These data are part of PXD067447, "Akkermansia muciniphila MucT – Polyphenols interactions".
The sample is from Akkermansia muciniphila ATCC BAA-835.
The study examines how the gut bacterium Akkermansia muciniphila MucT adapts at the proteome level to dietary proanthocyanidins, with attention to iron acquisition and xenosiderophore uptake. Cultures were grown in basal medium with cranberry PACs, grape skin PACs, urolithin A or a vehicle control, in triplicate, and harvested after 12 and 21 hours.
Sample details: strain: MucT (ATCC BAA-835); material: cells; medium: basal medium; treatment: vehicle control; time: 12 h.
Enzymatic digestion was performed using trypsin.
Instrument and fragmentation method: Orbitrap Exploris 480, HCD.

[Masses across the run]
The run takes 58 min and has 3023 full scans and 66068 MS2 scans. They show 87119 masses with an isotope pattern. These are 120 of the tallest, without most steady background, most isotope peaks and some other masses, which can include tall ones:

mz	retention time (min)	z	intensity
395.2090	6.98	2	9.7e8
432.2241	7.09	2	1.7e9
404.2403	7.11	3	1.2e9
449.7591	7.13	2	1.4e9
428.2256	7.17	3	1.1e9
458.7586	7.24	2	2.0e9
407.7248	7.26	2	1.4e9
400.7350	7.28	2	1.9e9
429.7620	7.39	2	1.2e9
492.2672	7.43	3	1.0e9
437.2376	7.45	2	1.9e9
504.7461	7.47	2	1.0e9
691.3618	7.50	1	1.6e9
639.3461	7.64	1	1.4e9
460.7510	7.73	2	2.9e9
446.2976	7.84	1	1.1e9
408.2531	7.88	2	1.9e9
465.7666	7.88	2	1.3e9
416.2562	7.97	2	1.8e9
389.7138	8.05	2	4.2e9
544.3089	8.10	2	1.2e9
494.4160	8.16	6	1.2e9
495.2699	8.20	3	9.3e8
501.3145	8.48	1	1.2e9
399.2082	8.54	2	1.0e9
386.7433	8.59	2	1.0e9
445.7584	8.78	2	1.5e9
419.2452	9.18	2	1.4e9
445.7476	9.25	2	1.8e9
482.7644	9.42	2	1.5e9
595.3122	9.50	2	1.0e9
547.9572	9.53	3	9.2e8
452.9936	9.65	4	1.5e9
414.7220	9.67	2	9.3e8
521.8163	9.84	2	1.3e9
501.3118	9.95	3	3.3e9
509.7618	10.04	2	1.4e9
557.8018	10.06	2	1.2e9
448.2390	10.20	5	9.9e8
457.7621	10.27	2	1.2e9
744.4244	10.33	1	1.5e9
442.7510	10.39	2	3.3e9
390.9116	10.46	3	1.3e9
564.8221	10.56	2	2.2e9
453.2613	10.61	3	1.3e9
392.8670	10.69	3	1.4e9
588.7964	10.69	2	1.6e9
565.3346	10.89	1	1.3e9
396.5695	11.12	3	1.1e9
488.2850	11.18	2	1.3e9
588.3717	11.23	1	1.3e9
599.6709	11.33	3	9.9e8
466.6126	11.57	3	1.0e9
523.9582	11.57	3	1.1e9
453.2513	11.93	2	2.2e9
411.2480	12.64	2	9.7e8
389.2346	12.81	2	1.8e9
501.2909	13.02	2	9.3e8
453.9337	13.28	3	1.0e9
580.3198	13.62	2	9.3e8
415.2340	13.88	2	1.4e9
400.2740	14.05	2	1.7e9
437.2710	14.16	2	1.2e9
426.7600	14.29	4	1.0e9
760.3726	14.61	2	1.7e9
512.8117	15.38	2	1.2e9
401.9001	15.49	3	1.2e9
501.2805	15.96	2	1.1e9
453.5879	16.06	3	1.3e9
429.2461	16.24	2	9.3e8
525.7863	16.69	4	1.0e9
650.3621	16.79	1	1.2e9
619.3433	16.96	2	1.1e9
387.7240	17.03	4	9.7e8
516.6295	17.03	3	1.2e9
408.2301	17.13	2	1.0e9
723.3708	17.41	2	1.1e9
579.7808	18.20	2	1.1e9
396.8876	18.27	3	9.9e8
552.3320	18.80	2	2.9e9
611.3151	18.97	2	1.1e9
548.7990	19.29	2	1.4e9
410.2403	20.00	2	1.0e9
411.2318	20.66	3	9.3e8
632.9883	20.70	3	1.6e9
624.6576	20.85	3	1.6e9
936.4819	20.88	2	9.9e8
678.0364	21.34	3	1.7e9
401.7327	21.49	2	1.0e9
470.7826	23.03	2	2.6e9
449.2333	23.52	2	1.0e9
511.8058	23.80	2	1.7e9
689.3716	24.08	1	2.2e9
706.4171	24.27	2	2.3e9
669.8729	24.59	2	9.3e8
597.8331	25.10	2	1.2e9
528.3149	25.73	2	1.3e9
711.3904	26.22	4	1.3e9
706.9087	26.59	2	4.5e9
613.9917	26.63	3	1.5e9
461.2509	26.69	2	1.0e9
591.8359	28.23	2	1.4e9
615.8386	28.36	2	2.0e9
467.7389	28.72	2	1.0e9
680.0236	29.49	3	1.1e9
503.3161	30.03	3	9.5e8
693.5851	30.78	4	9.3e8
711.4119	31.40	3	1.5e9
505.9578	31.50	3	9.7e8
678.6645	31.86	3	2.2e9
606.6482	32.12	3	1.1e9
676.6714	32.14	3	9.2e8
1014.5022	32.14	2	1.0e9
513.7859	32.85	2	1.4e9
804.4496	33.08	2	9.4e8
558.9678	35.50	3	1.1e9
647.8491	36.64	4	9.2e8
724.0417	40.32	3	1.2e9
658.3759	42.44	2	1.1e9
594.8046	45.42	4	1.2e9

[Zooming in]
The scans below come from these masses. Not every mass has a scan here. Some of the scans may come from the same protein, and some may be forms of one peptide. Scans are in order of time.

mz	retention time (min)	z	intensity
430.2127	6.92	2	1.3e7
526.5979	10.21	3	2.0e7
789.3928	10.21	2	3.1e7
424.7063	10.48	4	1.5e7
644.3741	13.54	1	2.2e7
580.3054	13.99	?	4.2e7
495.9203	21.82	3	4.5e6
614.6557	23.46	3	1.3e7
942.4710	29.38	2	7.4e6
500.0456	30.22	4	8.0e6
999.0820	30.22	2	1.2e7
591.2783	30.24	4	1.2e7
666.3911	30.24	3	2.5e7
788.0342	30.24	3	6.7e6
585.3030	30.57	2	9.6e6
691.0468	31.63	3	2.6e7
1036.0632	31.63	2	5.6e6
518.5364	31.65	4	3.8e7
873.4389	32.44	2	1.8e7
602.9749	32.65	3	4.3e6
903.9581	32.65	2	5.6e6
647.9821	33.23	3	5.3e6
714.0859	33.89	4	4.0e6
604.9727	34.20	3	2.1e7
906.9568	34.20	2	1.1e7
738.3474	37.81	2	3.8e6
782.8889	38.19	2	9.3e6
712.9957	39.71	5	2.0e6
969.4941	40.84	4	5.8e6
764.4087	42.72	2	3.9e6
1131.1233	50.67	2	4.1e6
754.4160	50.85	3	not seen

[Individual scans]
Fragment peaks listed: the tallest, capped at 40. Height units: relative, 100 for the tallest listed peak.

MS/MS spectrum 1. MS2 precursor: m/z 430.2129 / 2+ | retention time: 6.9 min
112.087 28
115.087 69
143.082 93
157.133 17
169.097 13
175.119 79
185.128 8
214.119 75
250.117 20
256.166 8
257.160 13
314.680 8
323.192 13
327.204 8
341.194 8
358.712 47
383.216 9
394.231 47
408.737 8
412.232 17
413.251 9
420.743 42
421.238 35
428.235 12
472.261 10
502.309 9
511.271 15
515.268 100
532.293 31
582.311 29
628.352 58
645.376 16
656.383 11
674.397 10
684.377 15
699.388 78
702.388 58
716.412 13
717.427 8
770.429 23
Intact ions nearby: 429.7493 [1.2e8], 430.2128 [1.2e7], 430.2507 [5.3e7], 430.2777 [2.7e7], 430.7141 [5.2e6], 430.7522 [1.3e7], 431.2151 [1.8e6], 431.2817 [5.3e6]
Sequences that fit:
- NYAQAHR [90%]
Identified fragments: 175.12 [y(1)], 582.31 [y(5)], 112.09 [immonium R-NH3], 250.12 [a(2)], 511.27 [y(4)], 383.22 [y(3)]

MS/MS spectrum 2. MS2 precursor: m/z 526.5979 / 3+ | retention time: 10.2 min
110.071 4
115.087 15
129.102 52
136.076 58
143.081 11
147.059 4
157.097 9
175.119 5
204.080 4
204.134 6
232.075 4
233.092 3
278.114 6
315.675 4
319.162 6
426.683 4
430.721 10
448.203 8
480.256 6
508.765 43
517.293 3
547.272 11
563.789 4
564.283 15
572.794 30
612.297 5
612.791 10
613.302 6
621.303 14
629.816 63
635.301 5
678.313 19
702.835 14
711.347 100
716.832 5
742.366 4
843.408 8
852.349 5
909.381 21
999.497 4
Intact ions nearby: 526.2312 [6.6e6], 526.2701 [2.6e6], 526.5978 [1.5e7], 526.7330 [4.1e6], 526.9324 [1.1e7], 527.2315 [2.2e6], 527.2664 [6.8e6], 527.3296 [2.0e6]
Sequences that fit:
- GVYNQGVTEQGNRR [99%]
Identified fragments: 711.35 [y(12) 2+], 629.82 [y(11) 2+], 136.08 [immonium Y], 129.10 [a(2)], 508.77 [y(9) 2+], 572.79 [y(10) 2+], 564.28 [y(10)-NH3 2+], 702.84 [y(12)-NH3 2+], 621.30 [y(11)-NH3 2+], 430.72 [y(7) 2+], 157.10 [b(2)], 843.41 [y(7)-NH3], 278.11 [internal YN], 480.26 [y(8) 2+], 175.12 [y(1)], 315.68 [y(5) 2+], 999.50 [y(9)-NH3], 563.79 [y(10)-H2O 2+], 742.37 [y(6)-NH3]

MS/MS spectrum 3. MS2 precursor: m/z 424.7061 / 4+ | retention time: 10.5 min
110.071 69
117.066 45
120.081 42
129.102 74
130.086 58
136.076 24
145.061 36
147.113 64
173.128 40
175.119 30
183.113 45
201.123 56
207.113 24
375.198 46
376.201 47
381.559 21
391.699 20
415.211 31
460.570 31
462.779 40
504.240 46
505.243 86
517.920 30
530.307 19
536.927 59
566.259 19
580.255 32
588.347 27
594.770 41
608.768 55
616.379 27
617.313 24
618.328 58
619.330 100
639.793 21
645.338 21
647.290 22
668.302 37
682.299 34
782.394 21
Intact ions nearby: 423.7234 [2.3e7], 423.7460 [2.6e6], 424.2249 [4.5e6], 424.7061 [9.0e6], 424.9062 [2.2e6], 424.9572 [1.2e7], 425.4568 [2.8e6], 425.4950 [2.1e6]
Sequences that fit:
- SGGDNRPMVHDHFVK [99%]
Identified fragments: 129.10 [y(1)-H2O], 110.07 [immonium H], 147.11 [y(1)], 536.93 [y(14) 3+], 130.09 [y(1)-NH3], 117.07 [a(2)], 120.08 [immonium F], 145.06 [b(2)], 580.26 [internal PMVHD], 460.57 [y(11) 3+], 517.92 [y(13) 3+], 645.34 [y(5)], 782.39 [y(6)], 391.70 [y(6) 2+], 530.31 [y(4)]

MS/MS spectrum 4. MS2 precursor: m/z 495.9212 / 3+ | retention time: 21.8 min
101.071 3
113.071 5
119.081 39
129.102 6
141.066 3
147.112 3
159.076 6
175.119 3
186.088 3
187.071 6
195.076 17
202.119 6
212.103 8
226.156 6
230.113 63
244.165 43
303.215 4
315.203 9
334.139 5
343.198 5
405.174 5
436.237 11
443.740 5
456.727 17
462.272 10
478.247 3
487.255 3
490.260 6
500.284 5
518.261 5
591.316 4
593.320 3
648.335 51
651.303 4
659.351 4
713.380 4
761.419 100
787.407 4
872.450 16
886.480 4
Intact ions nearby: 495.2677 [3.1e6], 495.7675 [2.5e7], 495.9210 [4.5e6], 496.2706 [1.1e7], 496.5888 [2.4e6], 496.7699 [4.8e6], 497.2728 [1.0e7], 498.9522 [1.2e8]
Sequences that fit:
- GENWLVQSGPDKR [90%]
Identified fragments: 159.08 [a(2)], 187.07 [b(2)], 500.28 [y(9) 2+], 443.74 [y(8) 2+], 659.35 [y(6)], 787.41 [y(7)], 303.22 [y(2)], 886.48 [y(8)], 101.07 [immonium Q], 593.32 [y(10) 2+], 175.12 [y(1)]

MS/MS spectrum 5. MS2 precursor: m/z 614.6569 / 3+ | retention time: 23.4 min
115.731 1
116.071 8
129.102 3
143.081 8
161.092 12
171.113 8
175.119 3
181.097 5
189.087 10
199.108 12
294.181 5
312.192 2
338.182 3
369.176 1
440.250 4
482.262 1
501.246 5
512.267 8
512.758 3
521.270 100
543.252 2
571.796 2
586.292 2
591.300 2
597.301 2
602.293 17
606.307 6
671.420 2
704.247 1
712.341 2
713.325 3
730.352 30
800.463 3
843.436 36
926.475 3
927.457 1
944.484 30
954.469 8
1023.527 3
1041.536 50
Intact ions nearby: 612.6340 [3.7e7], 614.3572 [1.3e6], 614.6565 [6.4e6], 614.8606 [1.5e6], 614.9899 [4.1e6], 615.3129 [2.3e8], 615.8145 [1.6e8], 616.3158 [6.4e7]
Sequences that fit:
- DGGHSSYPLKEGVNIIR [60%]
Identified fragments: 175.12 [y(1)], 800.46 [y(7)], 671.42 [y(6)], 712.34 [b(14)-H2O 2+]
Likely interfering peptide: STPTLQTYYR (2+), giving 189.09 [b(2)], 338.18 [y(2)], 501.25 [y(3)], 602.29 [y(4)], 730.35 [y(5)], 843.44 [y(6)], 944.48 [y(7)], 1041.54 [y(8)]

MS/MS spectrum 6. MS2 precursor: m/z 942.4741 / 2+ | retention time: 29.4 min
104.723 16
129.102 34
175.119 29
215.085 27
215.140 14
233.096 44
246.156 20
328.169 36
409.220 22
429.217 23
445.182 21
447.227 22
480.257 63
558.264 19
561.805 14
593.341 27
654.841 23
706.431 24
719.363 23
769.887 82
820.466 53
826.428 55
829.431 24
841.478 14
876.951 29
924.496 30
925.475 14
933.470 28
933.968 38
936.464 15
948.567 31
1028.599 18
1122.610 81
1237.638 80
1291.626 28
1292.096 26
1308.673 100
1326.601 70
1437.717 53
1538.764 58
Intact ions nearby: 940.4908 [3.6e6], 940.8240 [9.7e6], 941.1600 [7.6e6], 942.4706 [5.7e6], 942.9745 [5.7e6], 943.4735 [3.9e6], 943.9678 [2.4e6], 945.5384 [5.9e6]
Sequences that fit:
- MTITEADC(pam)KNLIAYAR [90%]
Identified fragments: 1308.67 [y(11)], 769.89 [y(13) 2+], 1122.61 [y(9)], 1237.64 [y(10)], 480.26 [y(4)], 1538.76 [y(13)], 826.43 [y(14) 2+], 820.47 [y(7)], 1437.72 [y(12)], 233.10 [b(2)], 933.97 [precursor-NH3 2+], 328.17 [b(3)-H2O], 948.57 [y(8)], 876.95 [y(15) 2+], 175.12 [y(1)], 933.47 [precursor-H2O 2+], 593.34 [y(5)], 215.09 [b(2)-H2O], 706.43 [y(6)], 719.36 [y(12) 2+], 654.84 [y(11) 2+], 429.22 [b(4)-H2O], 409.22 [y(3)], 447.23 [b(4)], 246.16 [y(2)], 558.26 [b(5)-H2O], 215.14 [internal TI], 561.81 [y(9) 2+]

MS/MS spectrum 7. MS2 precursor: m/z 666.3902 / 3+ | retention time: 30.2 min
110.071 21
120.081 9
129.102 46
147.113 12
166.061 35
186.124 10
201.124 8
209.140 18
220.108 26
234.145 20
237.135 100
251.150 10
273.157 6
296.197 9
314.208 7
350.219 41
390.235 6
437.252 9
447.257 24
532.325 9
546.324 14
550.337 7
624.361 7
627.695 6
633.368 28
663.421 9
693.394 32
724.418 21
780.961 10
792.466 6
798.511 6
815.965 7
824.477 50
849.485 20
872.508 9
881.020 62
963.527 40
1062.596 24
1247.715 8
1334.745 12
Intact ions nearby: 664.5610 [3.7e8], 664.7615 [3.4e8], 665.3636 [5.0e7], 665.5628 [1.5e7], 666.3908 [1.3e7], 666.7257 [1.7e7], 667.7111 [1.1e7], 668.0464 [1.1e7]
Sequences that fit:
- VHLSILSGKVNGVFVGGVSK [99%]
Identified fragments: 237.14 [b(2)], 881.02 [y(18) 2+], 824.48 [y(17) 2+], 129.10 [y(1)-H2O], 350.22 [b(3)], 963.53 [y(10)], 693.39 [y(7)], 633.37 [y(19) 3+], 447.26 [y(5)], 1062.60 [y(11)], 724.42 [y(15) 2+], 110.07 [immonium H], 849.49 [y(9)], 234.15 [y(2)], 209.14 [a(2)], 546.32 [y(6)], 147.11 [y(1)], 1334.75 [y(14)], 251.15 [internal HL], 186.12 [internal GK], 780.96 [y(16) 2+], 437.25 [b(4)], 663.42 [b(6)], 532.33 [b(5)-H2O], 120.08 [immonium F], 296.20 [internal LSI-H2O], 872.51 [y(18)-NH3 2+], 201.12 [internal LS], 1247.72 [y(13)], 314.21 [internal LSI], 550.34 [b(5)], 624.36 [y(13) 2+], 815.97 [y(17)-NH3 2+], 273.16 [internal SGK], 390.24 [y(4)], 792.47 [y(8)]

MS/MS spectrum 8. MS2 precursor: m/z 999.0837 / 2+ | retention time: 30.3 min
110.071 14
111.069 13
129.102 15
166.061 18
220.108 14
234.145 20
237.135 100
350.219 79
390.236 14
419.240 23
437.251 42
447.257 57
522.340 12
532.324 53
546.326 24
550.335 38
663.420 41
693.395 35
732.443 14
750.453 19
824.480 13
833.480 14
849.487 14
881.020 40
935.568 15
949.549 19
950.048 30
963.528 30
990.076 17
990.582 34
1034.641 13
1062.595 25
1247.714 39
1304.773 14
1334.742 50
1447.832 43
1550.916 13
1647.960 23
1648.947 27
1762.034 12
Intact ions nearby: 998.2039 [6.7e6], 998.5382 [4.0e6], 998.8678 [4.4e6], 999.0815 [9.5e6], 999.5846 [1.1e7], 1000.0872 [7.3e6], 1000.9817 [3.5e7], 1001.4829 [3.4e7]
Same neutral mass as scan 7, in a different charge state and at about the same time. Shared peaks include scan 7's y(7), y(9), y(10), y(11), y(13), y(14), y(17) 2+ and y(18) 2+.
Sequences that fit:
- VHLSILSGKVNGVFVGGVSK [99%]
Identified fragments: 237.14 [b(2)], 350.22 [b(3)], 447.26 [y(5)], 532.32 [b(5)-H2O], 1334.74 [y(14)], 1447.83 [y(15)], 437.25 [b(4)], 663.42 [b(6)], 881.02 [y(18) 2+], 1247.71 [y(13)], 550.34 [b(5)], 693.40 [y(7)], 990.58 [precursor-H2O 2+ 13C], 950.05 [y(19) 2+ 13C], 963.53 [y(10)], 1062.60 [y(11)], 546.33 [y(6)], 419.24 [b(4)-H2O], 1647.96 [y(17)], 234.15 [y(2)], 949.55 [y(19) 2+], 750.45 [b(7)], 990.08 [precursor-H2O 2+], 129.10 [y(1)-H2O], 935.57 [b(9)], 390.24 [y(4)], 732.44 [b(7)-H2O], 849.49 [y(9)], 110.07 [immonium H], 1304.77 [b(13)], 824.48 [y(17) 2+], 1034.64 [b(10)], 1550.92 [b(15)], 522.34 [a(5)]

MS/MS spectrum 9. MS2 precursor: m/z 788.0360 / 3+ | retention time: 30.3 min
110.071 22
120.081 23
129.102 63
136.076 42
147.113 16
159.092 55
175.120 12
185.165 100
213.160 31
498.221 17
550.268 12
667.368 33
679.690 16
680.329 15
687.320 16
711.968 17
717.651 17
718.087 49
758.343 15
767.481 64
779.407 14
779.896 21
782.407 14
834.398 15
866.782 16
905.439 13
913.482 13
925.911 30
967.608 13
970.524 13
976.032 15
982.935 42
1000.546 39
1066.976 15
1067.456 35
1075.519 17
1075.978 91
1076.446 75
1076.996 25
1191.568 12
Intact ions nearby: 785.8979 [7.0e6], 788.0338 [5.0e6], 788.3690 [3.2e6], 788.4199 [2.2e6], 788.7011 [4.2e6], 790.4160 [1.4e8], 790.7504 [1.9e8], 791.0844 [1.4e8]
Sequences that fit:
- VIWNGFMHADGTGAAFHNGTMK [90%]
Identified fragments: 185.17 [a(2)], 129.10 [y(1)-H2O], 159.09 [immonium W], 213.16 [b(2)], 120.08 [immonium F], 110.07 [immonium H], 687.32 [y(6)], 147.11 [y(1)], 1066.98 [y(20)-NH3 2+], 834.40 [y(7)], 905.44 [y(8)], 550.27 [y(5)], 1191.57 [y(12)]

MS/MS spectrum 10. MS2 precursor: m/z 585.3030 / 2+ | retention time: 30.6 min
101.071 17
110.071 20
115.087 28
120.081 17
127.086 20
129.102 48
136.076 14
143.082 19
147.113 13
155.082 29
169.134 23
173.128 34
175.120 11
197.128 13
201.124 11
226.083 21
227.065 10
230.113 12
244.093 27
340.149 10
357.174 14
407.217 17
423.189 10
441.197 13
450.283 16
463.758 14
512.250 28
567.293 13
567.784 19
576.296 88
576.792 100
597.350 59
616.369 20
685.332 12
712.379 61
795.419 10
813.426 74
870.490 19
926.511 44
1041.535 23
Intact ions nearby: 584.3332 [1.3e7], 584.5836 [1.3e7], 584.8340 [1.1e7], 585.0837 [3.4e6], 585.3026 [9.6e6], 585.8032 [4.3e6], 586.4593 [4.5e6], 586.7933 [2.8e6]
Sequences that fit:
- QDLTDFFRK [99%]
Identified fragments: 576.79 [precursor-NH3 2+], 576.30 [precursor-H2O 2+], 813.43 [y(6)], 712.38 [y(5)], 597.35 [y(4)], 129.10 [y(1)-H2O], 926.51 [y(7)], 512.25 [b(8) 2+], 244.09 [b(2)], 1041.54 [y(8)], 226.08 [b(2)-H2O], 120.08 [immonium F], 407.22 [y(6) 2+], 101.07 [a(1)], 450.28 [y(3)], 463.76 [y(7) 2+], 357.17 [b(3)], 147.11 [y(1)], 441.20 [b(4)-NH3], 795.42 [y(6)-H2O], 340.15 [b(3)-NH3], 227.07 [b(2)-NH3]

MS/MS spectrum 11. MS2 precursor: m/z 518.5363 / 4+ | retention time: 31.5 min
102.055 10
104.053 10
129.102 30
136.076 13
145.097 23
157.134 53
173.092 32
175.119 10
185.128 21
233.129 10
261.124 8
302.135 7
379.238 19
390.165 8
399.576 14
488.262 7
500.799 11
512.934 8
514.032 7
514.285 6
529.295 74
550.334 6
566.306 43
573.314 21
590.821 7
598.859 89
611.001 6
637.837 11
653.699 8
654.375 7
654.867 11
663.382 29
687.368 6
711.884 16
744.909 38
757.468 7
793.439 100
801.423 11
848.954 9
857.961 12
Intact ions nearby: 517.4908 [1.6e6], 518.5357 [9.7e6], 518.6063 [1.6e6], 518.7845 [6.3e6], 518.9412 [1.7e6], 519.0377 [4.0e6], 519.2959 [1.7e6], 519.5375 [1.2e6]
Sequences that fit:
- ALTAEPYEPVKDLAERLR [99%]
Identified fragments: 793.44 [y(13) 2+], 598.86 [y(10) 2+], 529.30 [y(13) 3+], 157.13 [a(2)], 744.91 [y(12) 2+], 173.09 [internal TA], 663.38 [y(11) 2+], 145.10 [internal TA-CO], 185.13 [b(2)], 379.24 [y(6) 2+], 399.58 [y(10) 3+], 136.08 [immonium Y], 857.96 [y(14) 2+], 500.80 [y(8) 2+], 654.87 [y(11)-NH3 2+], 233.13 [internal PY-CO], 102.06 [immonium E], 175.12 [y(1)], 848.95 [y(14)-H2O 2+], 390.17 [internal EPY], 261.12 [internal PY], 654.38 [y(11)-H2O 2+], 302.14 [internal TAE], 514.03 [precursor-H2O 4+], 757.47 [y(6)], 550.33 [y(9) 2+], 514.29 [precursor-H2O 4+ 13C]

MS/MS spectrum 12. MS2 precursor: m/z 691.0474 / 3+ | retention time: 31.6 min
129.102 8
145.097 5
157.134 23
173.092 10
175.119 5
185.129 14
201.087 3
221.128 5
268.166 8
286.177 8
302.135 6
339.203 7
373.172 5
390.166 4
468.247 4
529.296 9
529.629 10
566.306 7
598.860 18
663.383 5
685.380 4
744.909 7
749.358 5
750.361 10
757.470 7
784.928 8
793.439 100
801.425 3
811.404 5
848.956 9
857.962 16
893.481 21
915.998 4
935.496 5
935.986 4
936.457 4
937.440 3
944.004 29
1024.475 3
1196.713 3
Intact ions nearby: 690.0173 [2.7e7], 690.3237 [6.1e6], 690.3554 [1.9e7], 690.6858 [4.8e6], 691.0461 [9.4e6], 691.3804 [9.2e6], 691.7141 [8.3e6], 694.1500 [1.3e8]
Same neutral mass as scan 11, in a different charge state and at about the same time. The peaks in common include that scan's b(2), y(1), y(6), y(10) 2+, y(11) 2+, y(12) 2+, y(13) 2+ and y(14) 2+.
Sequences that fit:
- ALTAEPYEPVKDLAERLR [99%]
Identified fragments: 793.44 [y(13) 2+], 944.00 [y(16) 2+], 157.13 [a(2)], 893.48 [y(15) 2+], 598.86 [y(10) 2+], 857.96 [y(14) 2+], 185.13 [b(2)], 173.09 [internal TA], 848.96 [y(14)-H2O 2+], 268.17 [b(3)-H2O], 286.18 [b(3)], 784.93 [y(13)-NH3 2+], 744.91 [y(12) 2+], 757.47 [y(6)], 339.20 [b(4)-H2O], 302.14 [internal TAE], 175.12 [y(1)], 145.10 [internal TA-CO], 663.38 [y(11) 2+], 935.50 [y(16)-NH3 2+], 468.25 [b(5)-H2O], 390.17 [internal EPY], 201.09 [internal AE], 1196.71 [y(10)]

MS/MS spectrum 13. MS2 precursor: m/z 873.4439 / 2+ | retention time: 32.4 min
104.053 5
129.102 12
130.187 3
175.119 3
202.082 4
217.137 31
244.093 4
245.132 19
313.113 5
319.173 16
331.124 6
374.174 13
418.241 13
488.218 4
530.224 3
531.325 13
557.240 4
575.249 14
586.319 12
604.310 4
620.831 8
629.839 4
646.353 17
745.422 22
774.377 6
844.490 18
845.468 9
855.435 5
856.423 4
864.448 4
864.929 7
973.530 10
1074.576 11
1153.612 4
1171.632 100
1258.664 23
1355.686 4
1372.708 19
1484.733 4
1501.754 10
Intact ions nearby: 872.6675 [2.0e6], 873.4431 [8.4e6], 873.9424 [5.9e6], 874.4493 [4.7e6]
Sequences that fit:
- MLENSPTEVVDIVGSR [99%]
Identified fragments: 1171.63 [y(11)], 217.14 [a(2)], 1258.66 [y(12)], 745.42 [y(7)], 245.13 [b(2)], 1372.71 [y(13)], 844.49 [y(8)], 646.35 [y(6)], 319.17 [y(3)], 575.25 [b(5)], 374.17 [b(3)], 418.24 [y(4)], 531.33 [y(5)], 586.32 [y(11) 2+], 1074.58 [y(10)], 973.53 [y(9)], 1501.75 [y(14)], 620.83 [y(12)-H2O 2+], 864.93 [precursor-NH3 2+], 331.12 [internal ENS], 104.05 [immonium M], 313.11 [internal ENS-H2O], 202.08 [internal NS], 488.22 [b(4)], 1355.69 [y(13)-NH3], 1484.73 [b(14)], 557.24 [b(5)-H2O], 1153.61 [y(11)-H2O], 629.84 [y(12) 2+], 244.09 [internal EN], 175.12 [y(1)]

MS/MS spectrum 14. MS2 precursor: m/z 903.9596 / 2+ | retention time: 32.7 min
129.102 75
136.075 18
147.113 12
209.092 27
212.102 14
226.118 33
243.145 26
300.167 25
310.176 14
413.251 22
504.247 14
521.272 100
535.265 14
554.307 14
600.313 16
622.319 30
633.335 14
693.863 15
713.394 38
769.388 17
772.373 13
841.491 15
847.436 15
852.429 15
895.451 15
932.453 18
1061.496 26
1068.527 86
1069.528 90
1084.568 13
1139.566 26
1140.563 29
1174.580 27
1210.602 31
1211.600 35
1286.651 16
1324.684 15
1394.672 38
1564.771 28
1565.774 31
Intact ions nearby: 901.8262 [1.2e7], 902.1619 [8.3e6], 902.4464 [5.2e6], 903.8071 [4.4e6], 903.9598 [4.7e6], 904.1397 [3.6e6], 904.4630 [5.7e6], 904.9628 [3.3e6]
Sequences that fit:
- NKGLGYIEYFTPNYK [99%]
Identified fragments: 521.27 [y(4)], 129.10 [y(1)-H2O], 1394.67 [y(11)], 226.12 [b(2)-NH3], 1565.77 [y(13) 13C], 622.32 [y(5)], 1564.77 [y(13)], 1174.58 [y(9)], 1061.50 [y(8)], 243.15 [b(2)], 300.17 [b(3)], 413.25 [b(4)], 136.08 [immonium Y], 932.45 [y(7)], 769.39 [y(6)], 1286.65 [b(11)], 895.45 [precursor-NH3 2+], 633.34 [b(6)], 504.25 [y(4)-NH3], 212.10 [internal PN], 310.18 [y(2)], 147.11 [y(1)]
Likely interfering peptide: AGRTDVLKVMNEAIAAPAQMSPNAPR (3+), giving 554.31 [y(5)], 600.31 [b(6)], 713.39 [b(7)], 772.37 [y(7)], 841.49 [b(8)], 1068.53 [y(10)], 1139.57 [y(11)], 1210.60 [y(12)]

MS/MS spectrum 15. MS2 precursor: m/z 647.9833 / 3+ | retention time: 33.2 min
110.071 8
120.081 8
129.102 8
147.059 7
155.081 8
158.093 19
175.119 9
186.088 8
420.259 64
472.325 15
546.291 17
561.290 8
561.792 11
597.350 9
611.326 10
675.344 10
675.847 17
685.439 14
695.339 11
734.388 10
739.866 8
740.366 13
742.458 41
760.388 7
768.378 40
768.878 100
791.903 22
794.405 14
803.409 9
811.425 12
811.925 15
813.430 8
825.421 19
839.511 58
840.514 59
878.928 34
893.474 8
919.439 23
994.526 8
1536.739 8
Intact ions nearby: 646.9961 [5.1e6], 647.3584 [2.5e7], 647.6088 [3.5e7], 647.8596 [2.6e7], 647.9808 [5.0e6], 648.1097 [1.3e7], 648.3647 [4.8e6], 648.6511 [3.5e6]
Sequences that fit:
- NAC(pam)DAARQDLTDFFRK [40%]
Identified fragments: 878.93 [y(14) 2+], 791.90 [y(13) 2+], 158.09 [a(2)], 734.39 [y(12) 2+], 597.35 [y(4)], 129.10 [y(1)-H2O], 120.08 [immonium F], 813.43 [y(6)], 186.09 [b(2)]

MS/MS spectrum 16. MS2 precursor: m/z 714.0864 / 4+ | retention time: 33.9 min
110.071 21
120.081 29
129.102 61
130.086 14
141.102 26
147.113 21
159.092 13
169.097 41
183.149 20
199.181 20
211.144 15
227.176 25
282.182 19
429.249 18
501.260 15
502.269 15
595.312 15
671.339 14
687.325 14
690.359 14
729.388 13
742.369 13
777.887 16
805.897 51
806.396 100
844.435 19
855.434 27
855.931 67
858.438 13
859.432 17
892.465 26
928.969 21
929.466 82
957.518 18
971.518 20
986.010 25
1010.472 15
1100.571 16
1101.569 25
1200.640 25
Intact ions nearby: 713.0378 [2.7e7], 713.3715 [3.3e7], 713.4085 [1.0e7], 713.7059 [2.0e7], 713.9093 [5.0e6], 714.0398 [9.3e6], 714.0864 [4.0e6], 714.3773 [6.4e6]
Sequences that fit:
- MFGRVIWNGFMHADGTGAAFHNGTMK [60%]
Identified fragments: 129.10 [y(1)-H2O], 120.08 [immonium F], 147.11 [y(1)], 110.07 [immonium H], 1010.47 [b(19) 2+], 130.09 [y(1)-NH3], 687.33 [y(6)], 159.09 [immonium W]

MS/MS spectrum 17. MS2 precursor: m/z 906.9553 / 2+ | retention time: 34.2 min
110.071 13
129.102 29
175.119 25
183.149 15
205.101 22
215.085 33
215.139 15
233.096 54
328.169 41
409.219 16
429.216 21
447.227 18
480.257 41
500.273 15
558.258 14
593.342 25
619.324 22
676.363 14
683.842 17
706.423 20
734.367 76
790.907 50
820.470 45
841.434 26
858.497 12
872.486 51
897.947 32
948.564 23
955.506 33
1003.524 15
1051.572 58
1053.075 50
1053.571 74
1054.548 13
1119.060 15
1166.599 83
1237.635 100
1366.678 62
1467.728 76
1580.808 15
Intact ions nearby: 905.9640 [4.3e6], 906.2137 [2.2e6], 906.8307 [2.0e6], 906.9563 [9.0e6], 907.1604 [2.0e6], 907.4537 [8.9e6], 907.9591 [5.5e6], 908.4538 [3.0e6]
Compared with scan 6, the neutral mass is about 71.04 Da lighter. The peaks in common include that scan's b(4), y(1), y(3), y(4), y(5), y(6), y(7) and y(8). Shifted by that mass, divided by the ion's charge: that scan's y(9) to 1051.57, y(10) to 1166.60, y(11) to 1237.64, y(11) 2+ to 619.32, y(12) to 1366.68.
Sequences that fit:
- MTITEADCKNLIAYAR [99%]
Identified fragments: 1237.64 [y(11)], 1166.60 [y(10)], 734.37 [y(13) 2+], 1467.73 [y(13)], 1366.68 [y(12)], 1051.57 [y(9)], 233.10 [b(2)], 790.91 [y(14) 2+], 820.47 [y(7)], 328.17 [b(3)-H2O], 480.26 [y(4)], 215.09 [b(2)-H2O], 897.95 [precursor-H2O 2+], 841.43 [y(15) 2+], 175.12 [y(1)], 593.34 [y(5)], 948.56 [y(8)], 619.32 [y(11) 2+], 205.10 [a(2)], 429.22 [b(4)-H2O], 706.42 [y(6)], 447.23 [b(4)], 683.84 [y(12) 2+], 409.22 [y(3)], 1580.81 [y(14)], 215.14 [internal TI], 558.26 [b(5)-H2O]
Likely interfering peptide: LGSLELPHGRVPTPIFMPVGTQGSVK (3+), giving 500.27 [b(5)], 676.36 [y(7)], 872.49 [y(9)], 1003.52 [y(10)]

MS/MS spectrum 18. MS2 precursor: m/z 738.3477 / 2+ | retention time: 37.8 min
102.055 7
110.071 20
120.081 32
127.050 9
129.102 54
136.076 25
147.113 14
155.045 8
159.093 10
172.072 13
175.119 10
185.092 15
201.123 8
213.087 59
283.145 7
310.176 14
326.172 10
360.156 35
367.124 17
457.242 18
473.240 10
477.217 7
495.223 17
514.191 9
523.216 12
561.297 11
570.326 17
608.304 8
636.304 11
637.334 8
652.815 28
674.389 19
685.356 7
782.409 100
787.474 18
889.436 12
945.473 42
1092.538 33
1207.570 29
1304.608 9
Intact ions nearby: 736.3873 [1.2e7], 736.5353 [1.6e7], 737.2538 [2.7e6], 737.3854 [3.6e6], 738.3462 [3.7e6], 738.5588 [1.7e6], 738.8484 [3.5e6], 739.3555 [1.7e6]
Sequences that fit:
- GNPDFYPDIFYK [99%]
Identified fragments: 782.41 [y(6)], 213.09 [internal PD], 129.10 [y(1)-H2O], 945.47 [y(7)], 360.16 [internal PDF], 1092.54 [y(8)], 120.08 [immonium F], 1207.57 [y(9)], 652.82 [y(10) 2+], 136.08 [immonium Y], 457.24 [y(3)], 570.33 [y(4)], 367.12 [b(4)-NH3], 185.09 [internal PD-CO], 310.18 [y(2)], 147.11 [y(1)], 172.07 [b(2)], 523.22 [internal PDFY], 636.30 [internal PDIFY], 473.24 [y(7) 2+], 326.17 [internal PDI], 514.19 [b(5)-NH3], 1304.61 [y(10)], 155.05 [b(2)-NH3], 685.36 [y(5)]

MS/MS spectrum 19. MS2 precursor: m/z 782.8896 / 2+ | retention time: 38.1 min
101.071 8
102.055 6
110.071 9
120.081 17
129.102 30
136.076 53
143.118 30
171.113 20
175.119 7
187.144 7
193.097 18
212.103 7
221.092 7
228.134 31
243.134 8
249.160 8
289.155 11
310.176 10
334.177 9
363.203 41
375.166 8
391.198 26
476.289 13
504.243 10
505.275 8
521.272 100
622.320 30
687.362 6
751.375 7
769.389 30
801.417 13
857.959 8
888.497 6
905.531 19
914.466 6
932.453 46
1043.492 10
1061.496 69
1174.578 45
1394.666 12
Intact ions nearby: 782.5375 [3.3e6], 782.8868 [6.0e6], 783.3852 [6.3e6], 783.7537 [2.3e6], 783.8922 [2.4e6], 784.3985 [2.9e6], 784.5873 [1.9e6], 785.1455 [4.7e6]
Compared with scan 14, this peptide measures about 242.14 Da lighter. The peaks in common include that scan's y(2), y(4), y(5), y(6), y(7), y(8), y(9) and y(11). Shifted by that mass: that scan's b(4) to 171.11 (b(2) here), b(6) to 391.20 (b(4) here).
Sequences that fit:
- GLGYIEYFTPNYK [99%]
Identified fragments: 521.27 [y(4)], 1061.50 [y(8)], 136.08 [immonium Y], 932.45 [y(7)], 1174.58 [y(9)], 363.20 [a(4)], 228.13 [b(3)], 129.10 [y(1)-H2O], 143.12 [a(2)], 769.39 [y(6)], 622.32 [y(5)], 391.20 [b(4)], 171.11 [b(2)], 193.10 [internal GY-CO], 120.08 [immonium F], 1394.67 [y(11)], 310.18 [y(2)], 1043.49 [y(8)-H2O], 504.24 [y(4)-NH3], 334.18 [internal LGY], 375.17 [internal PNY], 243.13 [internal IE], 751.38 [y(6)-H2O], 212.10 [internal PN], 221.09 [internal GY], 102.06 [immonium E]

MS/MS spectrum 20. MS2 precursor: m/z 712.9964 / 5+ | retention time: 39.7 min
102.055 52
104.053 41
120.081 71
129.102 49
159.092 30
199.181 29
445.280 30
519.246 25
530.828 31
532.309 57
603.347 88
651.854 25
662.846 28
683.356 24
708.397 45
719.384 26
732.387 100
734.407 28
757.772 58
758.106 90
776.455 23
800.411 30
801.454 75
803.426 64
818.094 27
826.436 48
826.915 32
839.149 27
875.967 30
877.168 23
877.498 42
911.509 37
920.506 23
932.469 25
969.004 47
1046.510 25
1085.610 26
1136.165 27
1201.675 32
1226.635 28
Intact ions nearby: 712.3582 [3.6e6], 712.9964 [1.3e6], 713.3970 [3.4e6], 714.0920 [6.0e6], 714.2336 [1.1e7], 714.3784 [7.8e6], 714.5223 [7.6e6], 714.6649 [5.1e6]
Sequences that fit:
- LLLKLDHLNPAGSMKDRIALAMINEAEASGQLK [90%]
Identified fragments: 732.39 [y(7)], 758.11 [b(21) 3+ 13C], 603.35 [y(6)], 801.45 [b(22) 3+], 803.43 [y(8)], 757.77 [b(21) 3+], 532.31 [y(5)], 102.06 [immonium E], 129.10 [y(1)-H2O], 877.50 [b(24) 3+ 13C], 104.05 [immonium M], 1201.68 [b(22) 2+], 530.83 [b(9) 2+], 445.28 [y(4)], 199.18 [a(2)], 1136.17 [b(21) 2+], 839.15 [b(23) 3+], 1046.51 [y(10)], 932.47 [y(9)], 877.17 [b(24) 3+]

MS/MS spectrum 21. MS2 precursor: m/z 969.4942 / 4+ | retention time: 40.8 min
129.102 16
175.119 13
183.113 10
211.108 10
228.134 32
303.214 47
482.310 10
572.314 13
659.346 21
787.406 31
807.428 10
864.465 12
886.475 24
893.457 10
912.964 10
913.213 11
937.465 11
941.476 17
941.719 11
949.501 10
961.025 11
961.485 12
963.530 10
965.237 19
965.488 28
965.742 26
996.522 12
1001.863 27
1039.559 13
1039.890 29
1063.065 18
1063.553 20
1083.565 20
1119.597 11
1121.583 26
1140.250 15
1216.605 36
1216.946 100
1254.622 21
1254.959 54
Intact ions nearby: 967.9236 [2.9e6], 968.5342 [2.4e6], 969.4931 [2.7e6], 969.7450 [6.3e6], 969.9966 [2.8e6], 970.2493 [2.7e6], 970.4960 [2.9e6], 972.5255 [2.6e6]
Compared with scan 4, this peptide measures about 2389.21 Da heavier. The peaks in common include that scan's y(1), y(2), y(6), y(7) and y(8).
Sequences that fit:
- INGGDGNMIGGRFNAYLNNGILKGENWLVQSGPDKR [90%]
Identified fragments: 1216.95 [y(34) 3+ 13C], 1254.96 [y(35) 3+ 13C], 303.21 [y(2)], 1216.61 [y(34) 3+], 228.13 [b(2)], 787.41 [y(7)], 1039.89 [y(28) 3+ 13C], 965.49 [precursor-NH3 4+ 13C], 1001.86 [y(27) 3+], 965.74 [precursor-NH3 4+ 13C2], 886.48 [y(8)], 659.35 [y(6)], 1254.62 [y(35) 3+], 965.24 [precursor-NH3 4+], 1063.07 [y(19) 2+], 1140.25 [y(31) 3+], 175.12 [y(1)], 1039.56 [y(28) 3+], 572.31 [y(5)], 1119.60 [y(20) 2+], 807.43 [y(14) 2+], 211.11 [b(2)-NH3]

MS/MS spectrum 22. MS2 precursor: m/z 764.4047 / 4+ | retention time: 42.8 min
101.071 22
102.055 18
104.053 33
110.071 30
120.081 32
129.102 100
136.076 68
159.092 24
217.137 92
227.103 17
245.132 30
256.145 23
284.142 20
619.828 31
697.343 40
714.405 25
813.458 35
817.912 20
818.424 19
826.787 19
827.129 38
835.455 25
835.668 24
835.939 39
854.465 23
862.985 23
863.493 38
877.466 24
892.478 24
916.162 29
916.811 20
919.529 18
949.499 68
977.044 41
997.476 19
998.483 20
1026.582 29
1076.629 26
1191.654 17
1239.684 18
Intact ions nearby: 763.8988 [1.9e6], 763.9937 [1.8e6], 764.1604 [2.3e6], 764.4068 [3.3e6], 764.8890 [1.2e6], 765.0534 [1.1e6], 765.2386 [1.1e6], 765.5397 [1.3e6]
Sequences that fit:
- MLEN(deam)SPTEVVDIVGSRVHLVYPVEELK with an M+1 precursor [75%]
- MLENSPTEVVDIVGSRVHLVYPVEELK with an M+2 precursor [15%]
Either deamidation, or the instrument picked a heavier isotope.
Identified fragments for the first candidate: 129.10 [y(1)-H2O], 217.14 [a(2)], 136.08 [immonium Y], 977.04 [y(17) 2+], 863.49 [y(15) 2+ 13C], 813.46 [y(14) 2+], 104.05 [immonium M], 110.07 [immonium H], 245.13 [b(2)], 1026.58 [y(18) 2+], 714.41 [y(6)], 877.47 [y(7)], 854.47 [y(15)-NH3 2+], 862.99 [y(15) 2+], 826.79 [y(22) 3+], 1239.68 [y(22) 2+], 102.06 [immonium E], 919.53 [y(16) 2+]

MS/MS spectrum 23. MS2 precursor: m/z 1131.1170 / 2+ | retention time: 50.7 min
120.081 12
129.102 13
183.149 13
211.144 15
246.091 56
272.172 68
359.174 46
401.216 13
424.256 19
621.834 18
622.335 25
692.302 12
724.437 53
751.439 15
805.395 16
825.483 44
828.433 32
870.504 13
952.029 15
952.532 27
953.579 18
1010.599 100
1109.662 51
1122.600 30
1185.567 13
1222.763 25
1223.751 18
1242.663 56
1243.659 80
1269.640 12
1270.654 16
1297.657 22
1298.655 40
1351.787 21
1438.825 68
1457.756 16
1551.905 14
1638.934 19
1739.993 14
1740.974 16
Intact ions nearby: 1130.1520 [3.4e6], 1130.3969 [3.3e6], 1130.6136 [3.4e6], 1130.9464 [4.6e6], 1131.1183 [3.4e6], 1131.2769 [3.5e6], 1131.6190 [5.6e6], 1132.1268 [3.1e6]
Sequences that fit:
- MNIYTSISELVGKTPLLEPR [99%]
Identified fragments: 1010.60 [y(9)], 272.17 [y(2)], 1438.83 [y(13)], 246.09 [b(2)], 724.44 [y(6)], 1109.66 [y(10)], 359.17 [b(3)], 825.48 [y(7)], 1122.60 [precursor-NH3 2+], 952.53 [y(17) 2+ 13C], 1222.76 [y(11)], 1351.79 [y(12)], 1638.93 [y(15)], 953.58 [y(8)], 805.40 [b(7)-H2O], 211.14 [internal PL], 952.03 [y(17) 2+], 1739.99 [y(16)], 1551.91 [y(14)], 401.22 [y(3)], 870.50 [y(16) 2+], 183.15 [internal PL-CO], 692.30 [b(6)-H2O]

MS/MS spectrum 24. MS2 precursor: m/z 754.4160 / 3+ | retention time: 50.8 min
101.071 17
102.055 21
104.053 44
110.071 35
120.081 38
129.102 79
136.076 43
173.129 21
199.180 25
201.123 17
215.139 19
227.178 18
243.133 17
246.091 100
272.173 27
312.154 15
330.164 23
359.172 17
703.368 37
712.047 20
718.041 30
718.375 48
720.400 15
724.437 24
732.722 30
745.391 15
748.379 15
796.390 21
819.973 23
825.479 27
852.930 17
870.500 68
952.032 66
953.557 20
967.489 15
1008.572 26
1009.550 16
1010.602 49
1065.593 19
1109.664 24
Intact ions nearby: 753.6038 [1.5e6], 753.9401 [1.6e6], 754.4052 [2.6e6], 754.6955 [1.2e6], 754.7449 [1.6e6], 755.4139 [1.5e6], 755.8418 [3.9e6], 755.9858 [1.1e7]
Same neutral mass as scan 23, at another charge and at about the same time. Shared peaks include that scan's b(3), y(2), y(6), y(7), y(9), y(10), y(16) 2+ and y(17) 2+.
Sequences that fit:
- MNIYTSISELVGKTPLLEPR [99%]
Identified fragments: 246.09 [b(2)], 870.50 [y(16) 2+], 952.03 [y(17) 2+], 1010.60 [y(9)], 104.05 [immonium M], 136.08 [immonium Y], 272.17 [y(2)], 825.48 [y(7)], 1008.57 [y(18) 2+], 199.18 [internal LL-CO], 1109.66 [y(10)], 724.44 [y(6)], 330.16 [internal ISE], 819.97 [y(15) 2+], 173.13 [internal SI-CO], 102.06 [immonium E], 1065.59 [y(19) 2+], 215.14 [internal EL-CO], 227.18 [internal LL], 201.12 [internal SI], 243.13 [internal EL], 359.17 [b(3)], 312.15 [internal ISE-H2O]

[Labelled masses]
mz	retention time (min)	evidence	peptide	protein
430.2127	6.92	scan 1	NYAQAHR	cysteine synthase (B2URP0)
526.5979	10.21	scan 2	GVYNQGVTEQGNRR	Putative lipoprotein (B2UP41)
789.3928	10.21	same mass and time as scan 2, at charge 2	GVYNQGVTEQGNRR	Putative lipoprotein (B2UP41)
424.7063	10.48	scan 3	SGGDNRPMVHDHFVK	Putative lipoprotein (B2UP41)
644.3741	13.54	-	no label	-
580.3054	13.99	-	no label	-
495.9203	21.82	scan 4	GENWLVQSGPDKR	Putative lipoprotein (B2UP41)
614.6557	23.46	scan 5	DGGHSSYPLKEGVNIIR (uncertain)	Putative lipoprotein (B2UP41), if the peptide is right
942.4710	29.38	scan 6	MTITEADC(pam)KNLIAYAR	Putative lipoprotein (B2UP41)
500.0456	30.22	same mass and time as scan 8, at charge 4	VHLSILSGKVNGVFVGGVSK	Putative lipoprotein (B2UP41)
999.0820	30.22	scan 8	VHLSILSGKVNGVFVGGVSK	Putative lipoprotein (B2UP41)
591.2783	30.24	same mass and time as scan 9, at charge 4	VIWNGFMHADGTGAAFHNGTMK	Putative lipoprotein (B2UP41)
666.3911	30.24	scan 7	VHLSILSGKVNGVFVGGVSK	Putative lipoprotein (B2UP41)
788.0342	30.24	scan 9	VIWNGFMHADGTGAAFHNGTMK	Putative lipoprotein (B2UP41)
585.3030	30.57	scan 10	QDLTDFFRK	Putative lipoprotein (B2UP41)
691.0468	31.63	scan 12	ALTAEPYEPVKDLAERLR	Putative lipoprotein (B2UP41)
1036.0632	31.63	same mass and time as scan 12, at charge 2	ALTAEPYEPVKDLAERLR	Putative lipoprotein (B2UP41)
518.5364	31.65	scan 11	ALTAEPYEPVKDLAERLR	Putative lipoprotein (B2UP41)
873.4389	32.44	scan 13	MLENSPTEVVDIVGSR	Putative lipoprotein (B2UP41)
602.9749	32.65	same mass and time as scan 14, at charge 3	NKGLGYIEYFTPNYK	Putative lipoprotein (B2UP41)
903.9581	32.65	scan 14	NKGLGYIEYFTPNYK	Putative lipoprotein (B2UP41)
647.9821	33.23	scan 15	NAC(pam)DAARQDLTDFFRK (only a guess)	Putative lipoprotein (B2UP41), if the peptide is right
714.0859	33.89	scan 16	MFGRVIWNGFMHADGTGAAFHNGTMK (uncertain)	Putative lipoprotein (B2UP41), if the peptide is right
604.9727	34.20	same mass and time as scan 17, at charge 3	MTITEADCKNLIAYAR	Putative lipoprotein (B2UP41)
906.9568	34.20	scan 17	MTITEADCKNLIAYAR	Putative lipoprotein (B2UP41)
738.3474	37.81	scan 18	GNPDFYPDIFYK	Putative lipoprotein (B2UP41)
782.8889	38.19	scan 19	GLGYIEYFTPNYK	Putative lipoprotein (B2UP41)
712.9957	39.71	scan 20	LLLKLDHLNPAGSMKDRIALAMINEAEASGQLK	cysteine synthase (B2URP0)
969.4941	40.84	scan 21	INGGDGNMIGGRFNAYLNNGILKGENWLVQSGPDKR	Putative lipoprotein (B2UP41)
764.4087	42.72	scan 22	MLEN(deam)SPTEVVDIVGSRVHLVYPVEELK with an M+1 precursor (uncertain)	Putative lipoprotein (B2UP41)
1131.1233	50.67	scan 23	MNIYTSISELVGKTPLLEPR	cysteine synthase (B2URP0)
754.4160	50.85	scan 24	MNIYTSISELVGKTPLLEPR	cysteine synthase (B2URP0)

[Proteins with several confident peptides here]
- Scans 1, 20, 23 and 24: 3 peptides of cysteine synthase (Amuc_1301, B2URP0). These scans cover residues 1-27 and 32-64 of its 309 residues.
- Scans 2, 3, 4, 6, 7, 8, 9, 10, 11, 12, 13, 14, 17, 18, 19, 21 and 22: 14 peptides of Putative lipoprotein (Amuc_2001, B2UP41). These scans cover residues 147-164, 226-240, 245-264, 271-297, 339-360, 422-472, 489-500, 528-536, 555-570 and 599-612 of its 679 residues. Scans 5, 15 and 16 may belong here too.